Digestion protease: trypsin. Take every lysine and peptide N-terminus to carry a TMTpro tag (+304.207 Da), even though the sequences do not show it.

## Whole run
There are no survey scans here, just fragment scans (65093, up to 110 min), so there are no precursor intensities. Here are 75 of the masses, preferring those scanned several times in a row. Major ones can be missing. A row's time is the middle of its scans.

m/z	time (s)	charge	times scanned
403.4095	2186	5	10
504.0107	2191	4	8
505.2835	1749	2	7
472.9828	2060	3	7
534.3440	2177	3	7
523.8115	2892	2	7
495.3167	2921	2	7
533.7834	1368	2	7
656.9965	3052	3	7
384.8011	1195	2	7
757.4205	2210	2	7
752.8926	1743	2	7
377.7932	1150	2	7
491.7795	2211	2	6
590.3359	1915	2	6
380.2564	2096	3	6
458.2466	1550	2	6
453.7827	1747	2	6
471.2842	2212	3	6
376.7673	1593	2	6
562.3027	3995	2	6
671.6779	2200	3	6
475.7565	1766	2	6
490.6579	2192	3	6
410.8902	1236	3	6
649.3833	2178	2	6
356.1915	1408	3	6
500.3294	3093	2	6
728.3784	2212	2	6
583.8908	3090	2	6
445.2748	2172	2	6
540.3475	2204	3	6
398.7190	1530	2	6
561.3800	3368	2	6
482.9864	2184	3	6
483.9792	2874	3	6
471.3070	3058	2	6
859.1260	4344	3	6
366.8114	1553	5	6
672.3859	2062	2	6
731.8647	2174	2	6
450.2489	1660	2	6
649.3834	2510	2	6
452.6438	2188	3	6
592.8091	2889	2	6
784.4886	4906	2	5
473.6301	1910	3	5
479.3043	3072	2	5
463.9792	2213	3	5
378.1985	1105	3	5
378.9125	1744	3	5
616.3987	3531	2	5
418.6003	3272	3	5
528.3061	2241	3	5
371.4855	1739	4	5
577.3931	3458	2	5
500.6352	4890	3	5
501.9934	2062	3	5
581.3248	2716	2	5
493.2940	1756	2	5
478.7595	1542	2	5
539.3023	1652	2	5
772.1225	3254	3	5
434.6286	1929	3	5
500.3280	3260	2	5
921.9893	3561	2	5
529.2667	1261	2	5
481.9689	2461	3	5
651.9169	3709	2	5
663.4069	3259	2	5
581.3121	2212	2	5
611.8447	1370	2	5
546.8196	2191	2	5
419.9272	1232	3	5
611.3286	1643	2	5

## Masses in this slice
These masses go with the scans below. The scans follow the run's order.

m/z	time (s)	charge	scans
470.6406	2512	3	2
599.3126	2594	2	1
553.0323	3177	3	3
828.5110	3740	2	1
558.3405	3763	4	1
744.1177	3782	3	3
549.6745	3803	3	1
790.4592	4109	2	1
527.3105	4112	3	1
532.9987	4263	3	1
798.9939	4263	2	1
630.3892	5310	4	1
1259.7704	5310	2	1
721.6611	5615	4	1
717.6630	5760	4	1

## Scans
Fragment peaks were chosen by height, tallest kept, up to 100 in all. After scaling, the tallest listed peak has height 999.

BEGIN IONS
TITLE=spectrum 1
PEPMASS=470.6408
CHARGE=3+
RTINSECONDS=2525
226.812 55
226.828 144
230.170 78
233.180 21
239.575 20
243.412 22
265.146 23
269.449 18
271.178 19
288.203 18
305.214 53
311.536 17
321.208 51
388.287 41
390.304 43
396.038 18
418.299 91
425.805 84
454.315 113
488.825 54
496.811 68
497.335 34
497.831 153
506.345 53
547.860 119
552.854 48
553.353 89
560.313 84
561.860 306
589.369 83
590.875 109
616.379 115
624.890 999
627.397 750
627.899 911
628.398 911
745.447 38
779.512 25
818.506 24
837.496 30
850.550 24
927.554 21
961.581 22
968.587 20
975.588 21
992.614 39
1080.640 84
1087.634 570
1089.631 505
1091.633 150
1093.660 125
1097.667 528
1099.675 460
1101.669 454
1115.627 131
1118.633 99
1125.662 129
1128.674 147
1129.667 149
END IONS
Explained peaks:
288.203 → y2 +IR
560.313 → y5 +GSQ
992.614 → y6 +K
496.811 → y6++
418.299 → b1 +I
425.805 → b2++ +K
454.315 → b3++ +G
497.831 → b4++ +S
561.860 → b5++ +Q
271.178 → y2-NH3
975.588 → y6-NH3
488.825 → b4-H2O++
552.854 → b5-H2O++
390.304 → a1
305.214 → tag ion
Hits:
  IKGSQIR - 0.50
  something else - 0.50

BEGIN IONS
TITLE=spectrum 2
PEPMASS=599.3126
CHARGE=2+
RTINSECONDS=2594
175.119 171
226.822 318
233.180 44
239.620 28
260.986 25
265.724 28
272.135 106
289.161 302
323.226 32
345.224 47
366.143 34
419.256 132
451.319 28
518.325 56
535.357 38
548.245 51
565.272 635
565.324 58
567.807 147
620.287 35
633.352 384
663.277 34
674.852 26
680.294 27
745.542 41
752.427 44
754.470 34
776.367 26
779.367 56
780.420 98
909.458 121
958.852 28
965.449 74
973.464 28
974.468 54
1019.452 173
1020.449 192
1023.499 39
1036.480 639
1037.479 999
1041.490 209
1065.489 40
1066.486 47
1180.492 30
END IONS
Explained peaks:
175.119 → y1 +R
289.161 → y2 +N
565.272 → y4 +FE
680.294 → y5 +D
779.367 → y6 +V
419.256 → b1 +N
518.325 → b2 +V
633.352 → b3 +D
780.420 → b4 +F
909.458 → b5 +E
1023.499 → b6 +N
272.135 → y2-NH3
548.245 → y4-NH3
663.277 → y5-NH3
752.427 → a4
Hits:
  NVDFENR - 0.99

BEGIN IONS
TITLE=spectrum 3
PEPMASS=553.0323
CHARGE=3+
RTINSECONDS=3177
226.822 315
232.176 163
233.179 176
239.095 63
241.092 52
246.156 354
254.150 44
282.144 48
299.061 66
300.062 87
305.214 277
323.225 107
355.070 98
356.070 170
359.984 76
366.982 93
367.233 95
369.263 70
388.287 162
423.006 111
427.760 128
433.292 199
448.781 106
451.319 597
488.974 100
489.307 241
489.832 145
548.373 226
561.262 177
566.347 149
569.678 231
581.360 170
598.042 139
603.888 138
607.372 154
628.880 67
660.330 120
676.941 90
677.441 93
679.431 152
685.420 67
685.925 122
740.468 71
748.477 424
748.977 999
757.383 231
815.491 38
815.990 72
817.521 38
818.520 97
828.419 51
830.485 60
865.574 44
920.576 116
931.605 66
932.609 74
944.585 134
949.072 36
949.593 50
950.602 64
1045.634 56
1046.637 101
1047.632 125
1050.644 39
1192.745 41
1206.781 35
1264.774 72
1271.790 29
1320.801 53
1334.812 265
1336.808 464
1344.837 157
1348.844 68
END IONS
Explained peaks:
451.319 → y1 +K
566.347 → y2 +D
679.431 → y3 +L
920.576 → y6 +GAL
369.263 → b1++ +K
865.574 → b3 +GA
433.292 → b3++
489.832 → b4++ +L
1206.781 → b6 +LD
603.888 → b6++
305.214 → tag ion
Hits:
  KGALLDK - 0.70
  KGAIIDK - 0.20
Leucine and isoleucine cannot be told apart here.

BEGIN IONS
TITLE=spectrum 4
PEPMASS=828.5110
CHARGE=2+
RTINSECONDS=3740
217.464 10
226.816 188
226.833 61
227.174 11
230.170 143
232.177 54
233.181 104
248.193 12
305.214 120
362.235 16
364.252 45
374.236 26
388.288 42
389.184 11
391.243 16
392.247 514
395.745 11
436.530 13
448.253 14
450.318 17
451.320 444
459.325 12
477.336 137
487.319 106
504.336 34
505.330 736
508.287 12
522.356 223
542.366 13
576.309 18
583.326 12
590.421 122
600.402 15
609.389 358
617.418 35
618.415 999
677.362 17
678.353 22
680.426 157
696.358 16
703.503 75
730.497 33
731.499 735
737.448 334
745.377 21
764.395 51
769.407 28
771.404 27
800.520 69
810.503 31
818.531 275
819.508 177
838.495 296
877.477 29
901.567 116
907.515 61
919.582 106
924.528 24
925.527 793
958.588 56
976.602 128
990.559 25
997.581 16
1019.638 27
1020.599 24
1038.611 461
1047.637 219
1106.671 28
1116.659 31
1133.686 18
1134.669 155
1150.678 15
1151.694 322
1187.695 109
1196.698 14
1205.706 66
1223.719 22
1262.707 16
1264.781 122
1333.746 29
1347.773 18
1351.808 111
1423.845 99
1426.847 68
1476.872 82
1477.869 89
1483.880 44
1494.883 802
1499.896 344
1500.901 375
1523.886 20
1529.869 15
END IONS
Explained peaks:
451.320 → y1 +K
522.356 → y2 +A
609.389 → y3 +S
680.426 → y4 +A
737.448 → y5 +G
838.495 → y6 +T
925.527 → y7 +S
1038.611 → y8 +I
1151.694 → y9 +I
1264.781 → y10 +I
392.247 → b1 +S
505.330 → b2 +I
618.415 → b3 +I
731.499 → b4 +I
818.531 → b5 +S
919.582 → b6 +T
976.602 → b7 +G
1047.637 → b8 +A
1134.669 → b9 +S
1205.706 → b10 +A
907.515 → y7-H2O
1020.599 → y8-H2O
1133.686 → y9-H2O
487.319 → b2-H2O
600.402 → b3-H2O
800.520 → b5-H2O
901.567 → b6-H2O
958.588 → b7-H2O
1116.659 → b9-H2O
1187.695 → b10-H2O
364.252 → a1
477.336 → a2
590.421 → a3
703.503 → a4
1019.638 → a8
1106.671 → a9
819.508 → prec-H2O++
227.174 → internal II
305.214 → tag ion
Hits:
  SIIISTGASAK - 0.99

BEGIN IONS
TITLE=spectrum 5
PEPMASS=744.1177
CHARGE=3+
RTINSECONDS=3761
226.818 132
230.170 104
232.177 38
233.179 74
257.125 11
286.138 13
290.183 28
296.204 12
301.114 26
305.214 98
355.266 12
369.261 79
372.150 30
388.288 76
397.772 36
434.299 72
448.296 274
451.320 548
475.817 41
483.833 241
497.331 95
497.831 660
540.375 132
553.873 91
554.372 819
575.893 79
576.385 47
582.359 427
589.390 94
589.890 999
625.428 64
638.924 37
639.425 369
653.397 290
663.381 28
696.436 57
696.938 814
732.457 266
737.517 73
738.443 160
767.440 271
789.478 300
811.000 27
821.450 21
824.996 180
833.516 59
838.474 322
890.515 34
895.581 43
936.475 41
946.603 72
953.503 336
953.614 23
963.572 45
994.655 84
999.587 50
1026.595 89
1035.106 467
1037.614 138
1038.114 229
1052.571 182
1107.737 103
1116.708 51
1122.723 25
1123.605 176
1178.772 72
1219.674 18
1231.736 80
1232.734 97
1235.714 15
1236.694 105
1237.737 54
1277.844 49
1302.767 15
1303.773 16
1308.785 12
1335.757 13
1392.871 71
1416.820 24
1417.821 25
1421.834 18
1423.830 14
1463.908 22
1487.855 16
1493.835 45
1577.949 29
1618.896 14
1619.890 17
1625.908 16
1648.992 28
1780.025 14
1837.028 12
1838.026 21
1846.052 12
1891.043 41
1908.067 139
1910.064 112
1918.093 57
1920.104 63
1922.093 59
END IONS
Explained peaks:
451.320 → y1 +K
582.359 → y2 +M
653.397 → y3 +A
767.440 → y4 +N
838.474 → y5 +A
953.503 → y6 +D
1052.571 → y7 +V
1123.605 → y8 +A
1236.694 → y9 +I
1335.757 → y10 +V
1493.835 → y12 +GT
737.517 → b1 +K
369.261 → b1++
397.772 → b2++ +G
895.581 → b3 +T
448.296 → b3++
994.655 → b4 +V
497.831 → b4++
1107.737 → b5 +I
554.372 → b5++
1178.772 → b6 +A
589.890 → b6++
1277.844 → b7 +V
639.425 → b7++
1392.871 → b8 +D
696.938 → b8++
1463.908 → b9 +A
732.457 → b9++
1577.949 → b10 +N
789.478 → b10++
1648.992 → b11 +A
824.996 → b11++
1780.025 → b12 +M
890.515 → b12++
821.450 → y5-NH3
936.475 → y6-NH3
1219.674 → y9-NH3
738.443 → prec-NH3+++
257.125 → internal ANA
286.138 → internal AVD
301.114 → internal DAN
372.150 → internal DANA
305.214 → tag ion
Hits:
  KGTVIAVDANAMK - 0.99

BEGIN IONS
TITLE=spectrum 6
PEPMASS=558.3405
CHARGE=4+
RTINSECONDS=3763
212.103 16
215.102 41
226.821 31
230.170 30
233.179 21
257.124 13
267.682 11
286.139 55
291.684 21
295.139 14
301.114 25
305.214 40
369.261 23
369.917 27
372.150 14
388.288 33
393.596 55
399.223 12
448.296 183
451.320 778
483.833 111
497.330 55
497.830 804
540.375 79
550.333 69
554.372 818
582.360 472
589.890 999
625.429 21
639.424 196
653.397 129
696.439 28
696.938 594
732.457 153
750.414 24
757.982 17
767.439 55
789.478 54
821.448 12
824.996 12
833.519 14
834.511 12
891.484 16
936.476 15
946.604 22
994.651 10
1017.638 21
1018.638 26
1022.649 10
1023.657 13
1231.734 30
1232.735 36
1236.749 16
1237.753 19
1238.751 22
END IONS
The same neutral mass as scan 5, in a different charge state and at about the same time. Recurring here: scan 5's b8++, b9++, b10++, b11++, y1, y2, y3 and y4.
Explained peaks:
451.320 → y1 +K
582.360 → y2 +M
291.684 → y2++
653.397 → y3 +A
767.439 → y4 +N
369.261 → b1++ +K
448.296 → b3++ +GT
994.651 → b4 +V
497.830 → b4++
554.372 → b5++ +I
589.890 → b6++ +A
639.424 → b7++ +V
696.938 → b8++ +D
732.457 → b9++ +A
789.478 → b10++ +N
824.996 → b11++ +A
750.414 → y4-NH3
821.448 → y5-NH3
936.476 → y6-NH3
215.102 → internal VD
257.124 → internal ANA
286.139 → internal AVD
301.114 → internal DAN
372.150 → internal DANA
399.223 → internal IAVD
305.214 → tag ion
Hits:
  KGTVIAVDANAMK - 0.99

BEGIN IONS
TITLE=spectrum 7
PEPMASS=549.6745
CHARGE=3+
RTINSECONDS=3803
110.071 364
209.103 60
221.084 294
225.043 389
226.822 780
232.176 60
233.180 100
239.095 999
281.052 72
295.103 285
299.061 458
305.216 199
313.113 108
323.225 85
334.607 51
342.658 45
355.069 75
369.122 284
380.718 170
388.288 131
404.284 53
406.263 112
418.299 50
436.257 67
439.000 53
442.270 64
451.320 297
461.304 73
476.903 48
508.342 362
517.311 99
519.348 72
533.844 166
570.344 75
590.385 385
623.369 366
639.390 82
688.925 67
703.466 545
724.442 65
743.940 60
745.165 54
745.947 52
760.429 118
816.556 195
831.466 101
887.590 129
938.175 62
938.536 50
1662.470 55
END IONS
Explained peaks:
451.320 → y1 +K
508.342 → y2 +G
623.369 → y3 +D
760.429 → y4 +H
380.718 → y4++
831.466 → y5 +A
406.263 → b1 +T
519.348 → b2 +L
590.385 → b3 +A
703.466 → b4 +L
816.556 → b5 +I
887.590 → b6 +A
570.344 → b8++ +HD
110.071 → Imm-H
305.216 → tag ion
Hits:
  TLALIAHDGK - 0.99

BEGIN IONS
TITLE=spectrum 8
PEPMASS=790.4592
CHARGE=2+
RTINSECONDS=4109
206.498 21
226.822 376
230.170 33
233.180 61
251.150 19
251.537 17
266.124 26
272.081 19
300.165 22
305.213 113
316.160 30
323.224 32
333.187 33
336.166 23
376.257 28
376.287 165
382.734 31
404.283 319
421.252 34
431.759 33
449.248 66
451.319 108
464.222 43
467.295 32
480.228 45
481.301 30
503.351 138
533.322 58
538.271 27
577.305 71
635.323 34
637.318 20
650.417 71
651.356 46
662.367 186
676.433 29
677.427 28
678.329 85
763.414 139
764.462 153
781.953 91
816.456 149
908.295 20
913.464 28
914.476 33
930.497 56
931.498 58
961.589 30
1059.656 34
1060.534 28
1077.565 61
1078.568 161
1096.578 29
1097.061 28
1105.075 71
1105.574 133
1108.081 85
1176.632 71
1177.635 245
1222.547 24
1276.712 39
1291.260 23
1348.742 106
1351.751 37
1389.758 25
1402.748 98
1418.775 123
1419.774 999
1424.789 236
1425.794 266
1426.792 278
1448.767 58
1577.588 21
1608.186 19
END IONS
Explained peaks:
333.187 → y3 +SAR
816.456 → y8
930.497 → y9 +N
1077.565 → y10 +F
1176.632 → y11 +V
404.283 → b1 +V
503.351 → b2 +V
650.417 → b3 +F
764.462 → b4 +N
1059.656 → b7 +PVV
316.160 → y3-NH3
913.464 → y9-NH3
1060.534 → y10-NH3
376.287 → a1
781.953 → prec-NH3++
305.213 → tag ion
931.498 → y9 isotope
Hits:
  VVFNPVVSTSAR - 0.99

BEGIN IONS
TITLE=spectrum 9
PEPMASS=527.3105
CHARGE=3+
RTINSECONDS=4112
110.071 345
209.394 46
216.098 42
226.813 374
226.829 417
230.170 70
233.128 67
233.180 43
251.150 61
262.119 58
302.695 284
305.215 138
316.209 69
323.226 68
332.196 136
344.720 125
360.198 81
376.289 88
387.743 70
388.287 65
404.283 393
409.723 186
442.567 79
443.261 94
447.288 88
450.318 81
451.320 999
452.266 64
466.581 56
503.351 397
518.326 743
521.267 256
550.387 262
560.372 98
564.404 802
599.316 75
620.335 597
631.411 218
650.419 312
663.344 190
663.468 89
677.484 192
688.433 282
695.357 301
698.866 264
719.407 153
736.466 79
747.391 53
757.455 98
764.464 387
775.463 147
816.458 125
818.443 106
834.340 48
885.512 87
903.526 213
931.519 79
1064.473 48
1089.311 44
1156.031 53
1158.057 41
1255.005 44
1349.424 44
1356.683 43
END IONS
Same neutral mass as scan 8, in a different charge state and at about the same time. Recurring here: scan 8's b1, b2, b3, b4 and y8.
Explained peaks:
521.267 → y5
620.335 → y6 +V
719.407 → y7 +V
816.458 → y8 +P
404.283 → b1 +V
503.351 → b2 +V
650.419 → b3 +F
764.464 → b4 +N
376.289 → a1
736.466 → a4
305.215 → tag ion
Hits:
  VVFNPVVSTSAR - 0.99
Further peaks fit a co-eluting peptide: VNIGSQIIK [z=3] - y1 451.320, b2 518.326, y2 564.404, b3 631.411, y3 677.484, b4 688.433, b5 775.463, b6 903.526

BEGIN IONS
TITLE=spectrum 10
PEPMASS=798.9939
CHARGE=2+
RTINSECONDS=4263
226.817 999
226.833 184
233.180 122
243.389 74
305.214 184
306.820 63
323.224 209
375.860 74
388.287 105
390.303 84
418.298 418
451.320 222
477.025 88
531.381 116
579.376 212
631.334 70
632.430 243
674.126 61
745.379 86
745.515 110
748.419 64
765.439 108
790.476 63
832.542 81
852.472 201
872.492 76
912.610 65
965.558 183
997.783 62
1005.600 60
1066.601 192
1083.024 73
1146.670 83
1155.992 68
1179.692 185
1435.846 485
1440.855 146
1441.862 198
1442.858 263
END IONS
Explained peaks:
451.320 → y1 +K
579.376 → y2 +Q
765.439 → y4 +GE
852.472 → y5 +S
965.558 → y6 +L
1066.601 → y7 +T
1179.692 → y8 +L
418.298 → b1 +L
531.381 → b2 +L
632.430 → b3 +T
745.515 → b4 +L
832.542 → b5 +S
1146.670 → b8 +GEQ
748.419 → y4-NH3
390.303 → a1
790.476 → prec-NH3++
305.214 → tag ion
Hits:
  LLTLSGEQK - 0.99

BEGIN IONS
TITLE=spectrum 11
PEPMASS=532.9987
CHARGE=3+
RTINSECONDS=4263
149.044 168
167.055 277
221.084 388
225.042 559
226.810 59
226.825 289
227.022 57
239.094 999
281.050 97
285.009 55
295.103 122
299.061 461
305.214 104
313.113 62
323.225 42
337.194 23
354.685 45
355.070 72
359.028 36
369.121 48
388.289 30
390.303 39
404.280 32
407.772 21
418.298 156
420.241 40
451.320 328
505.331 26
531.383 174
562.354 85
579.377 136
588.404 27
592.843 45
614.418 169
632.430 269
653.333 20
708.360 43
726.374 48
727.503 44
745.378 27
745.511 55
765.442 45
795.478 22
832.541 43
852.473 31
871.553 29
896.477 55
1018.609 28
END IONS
Same neutral mass as scan 10, at another charge and at about the same time. The peaks in common include scan 10's b2, b3, b4, b5, y1, y2, y4 and y5.
Explained peaks:
451.320 → y1 +K
579.377 → y2 +Q
765.442 → y4 +GE
852.473 → y5 +S
418.298 → b1 +L
531.383 → b2 +L
632.430 → b3 +T
745.511 → b4 +L
832.541 → b5 +S
1018.609 → b7 +GE
562.354 → y2-NH3
614.418 → b3-H2O
727.503 → b4-H2O
871.553 → b6-H2O
390.303 → a1
305.214 → tag ion
Hits:
  LLTLSGEQK - 0.99

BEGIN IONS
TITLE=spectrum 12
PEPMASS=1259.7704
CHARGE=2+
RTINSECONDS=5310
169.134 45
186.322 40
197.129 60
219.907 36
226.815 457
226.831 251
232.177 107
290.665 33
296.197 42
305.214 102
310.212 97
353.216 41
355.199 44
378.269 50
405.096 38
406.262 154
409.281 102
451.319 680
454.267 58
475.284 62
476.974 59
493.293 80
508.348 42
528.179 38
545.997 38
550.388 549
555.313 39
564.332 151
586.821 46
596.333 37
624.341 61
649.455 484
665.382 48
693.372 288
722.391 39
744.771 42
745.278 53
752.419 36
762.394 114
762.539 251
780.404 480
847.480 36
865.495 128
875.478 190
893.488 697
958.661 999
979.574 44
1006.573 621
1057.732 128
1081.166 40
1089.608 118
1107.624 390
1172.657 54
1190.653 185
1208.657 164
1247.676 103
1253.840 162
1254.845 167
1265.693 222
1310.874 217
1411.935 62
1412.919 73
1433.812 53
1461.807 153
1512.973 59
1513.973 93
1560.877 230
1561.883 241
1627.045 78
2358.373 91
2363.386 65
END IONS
Explained peaks:
451.319 → y1 +K
550.388 → y2 +V
649.455 → y3 +V
762.539 → y4 +I
958.661 → y6 +PV
1057.732 → y7 +V
1253.840 → y9 +PV
1310.874 → y10 +G
1512.973 → y12 +TT
406.262 → b1 +T
493.293 → b2 +S
564.332 → b3 +A
693.372 → b4 +E
780.404 → b5 +S
893.488 → b6 +I
1006.573 → b7 +L
1107.624 → b8 +T
1208.657 → b9 +T
1265.693 → b10 +G
1461.807 → b12 +PV
1560.877 → b13 +V
475.284 → b2-H2O
762.394 → b5-H2O
875.478 → b6-H2O
1089.608 → b8-H2O
1190.653 → b9-H2O
1247.676 → b10-H2O
378.269 → a1
665.382 → a4
865.495 → a6
1433.812 → a12
169.134 → internal PV-CO
197.129 → internal PV
296.197 → internal PVV
310.212 → internal PVI
353.216 → internal GPVV
355.199 → internal TGPV
409.281 → internal VPVI
508.348 → internal PVIVV
305.214 → tag ion
1254.845 → y9 isotope
1513.973 → y12 isotope
1561.883 → b13 isotope
Hits:
  TSAESILTTGPVVPVIVVK - 0.99

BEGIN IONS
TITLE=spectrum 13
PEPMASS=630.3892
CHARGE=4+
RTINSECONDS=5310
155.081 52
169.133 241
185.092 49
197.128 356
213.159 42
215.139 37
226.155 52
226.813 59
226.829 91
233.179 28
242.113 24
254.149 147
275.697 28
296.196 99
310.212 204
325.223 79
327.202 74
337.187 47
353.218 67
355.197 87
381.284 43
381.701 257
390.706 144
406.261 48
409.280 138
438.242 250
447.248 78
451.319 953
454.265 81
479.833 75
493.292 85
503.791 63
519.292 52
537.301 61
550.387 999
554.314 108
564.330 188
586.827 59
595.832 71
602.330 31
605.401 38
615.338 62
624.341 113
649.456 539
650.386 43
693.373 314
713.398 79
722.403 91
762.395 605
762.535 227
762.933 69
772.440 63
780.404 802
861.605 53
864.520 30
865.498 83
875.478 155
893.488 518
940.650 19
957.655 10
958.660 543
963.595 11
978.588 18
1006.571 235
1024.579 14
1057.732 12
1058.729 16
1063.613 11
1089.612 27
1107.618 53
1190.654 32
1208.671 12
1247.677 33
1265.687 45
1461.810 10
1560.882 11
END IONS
The same neutral mass as scan 12, in a different charge state and at about the same time. The peaks in common include that scan's b12, b13, y1, y2, y3, y4, y6 and y7.
Explained peaks:
451.319 → y1 +K
550.387 → y2 +V
275.697 → y2++
649.456 → y3 +V
762.535 → y4 +I
861.605 → y5 +V
958.660 → y6 +P
479.833 → y6++
1057.732 → y7 +V
406.261 → b1 +T
493.292 → b2 +S
564.330 → b3 +A
693.373 → b4 +E
780.404 → b5 +S
893.488 → b6 +I
1006.571 → b7 +L
1107.618 → b8 +T
1208.671 → b9 +T
1265.687 → b10 +G
1461.810 → b12 +PV
1560.882 → b13 +V
762.395 → b5-H2O
875.478 → b6-H2O
1089.612 → b8-H2O
1190.654 → b9-H2O
1247.677 → b10-H2O
865.498 → a6
155.081 → internal GP
169.133 → internal PV-CO
197.128 → internal PV
213.159 → internal VI
215.139 → internal LT
254.149 → internal GPV
296.196 → internal PVV
310.212 → internal PVI
353.218 → internal GPVV
355.197 → internal TGPV
409.280 → internal VPVI
605.401 → internal PVVPVI
1058.729 → y7 isotope
Hits:
  TSAESILTTGPVVPVIVVK - 0.99

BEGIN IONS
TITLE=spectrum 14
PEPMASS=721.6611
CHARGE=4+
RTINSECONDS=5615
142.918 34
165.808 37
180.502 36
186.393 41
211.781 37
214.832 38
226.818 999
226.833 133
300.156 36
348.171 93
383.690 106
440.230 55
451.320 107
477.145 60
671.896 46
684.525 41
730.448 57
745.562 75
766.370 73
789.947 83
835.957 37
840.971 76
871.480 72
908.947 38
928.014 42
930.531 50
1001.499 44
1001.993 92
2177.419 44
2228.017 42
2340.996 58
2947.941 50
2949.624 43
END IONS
Explained peaks:
451.320 → y1 +K
730.448 → y4 +AAH
930.531 → y6 +AE
789.947 → y12++
766.370 → b4
835.957 → b12++
871.480 → b13++ +A
928.014 → b14++ +L
Hits:
  ENM[+15.9949]ALVLITHDLALVAEAAHK - 0.90

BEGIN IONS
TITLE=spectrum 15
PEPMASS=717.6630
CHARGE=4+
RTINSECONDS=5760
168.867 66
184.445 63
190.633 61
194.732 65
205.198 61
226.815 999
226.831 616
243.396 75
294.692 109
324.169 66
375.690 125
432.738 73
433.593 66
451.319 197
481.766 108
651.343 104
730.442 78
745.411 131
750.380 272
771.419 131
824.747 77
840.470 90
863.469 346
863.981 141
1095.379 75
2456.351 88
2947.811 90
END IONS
Relative to scan 14, the neutral mass is about 15.99 Da lighter. Shared peaks include scan 14's y1 and y4. Moved by the same mass: that scan's b4 to 750.380.
Explained peaks:
451.319 → y1 +K
294.692 → y2++ +H
730.442 → y4 +AA
840.470 → y13++
750.380 → b4
863.469 → b5 +L
771.419 → b11++
651.343 → a3
Hits:
  ENMALVLITHDLALVAEAAHK - 0.90

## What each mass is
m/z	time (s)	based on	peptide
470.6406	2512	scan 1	IKGSQIR (uncertain)
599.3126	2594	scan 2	NVDFENR
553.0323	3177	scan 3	KGALLDK (I or L uncertain)
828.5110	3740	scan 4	SIIISTGASAK
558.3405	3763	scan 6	KGTVIAVDANAMK
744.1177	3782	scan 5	KGTVIAVDANAMK
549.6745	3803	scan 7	TLALIAHDGK
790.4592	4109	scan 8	VVFNPVVSTSAR
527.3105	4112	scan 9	VVFNPVVSTSAR
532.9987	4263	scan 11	LLTLSGEQK
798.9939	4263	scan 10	LLTLSGEQK
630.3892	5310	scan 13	TSAESILTTGPVVPVIVVK
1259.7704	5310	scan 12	TSAESILTTGPVVPVIVVK
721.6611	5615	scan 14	ENM[+15.9949]ALVLITHDLALVAEAAHK
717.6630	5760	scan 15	ENMALVLITHDLALVAEAAHK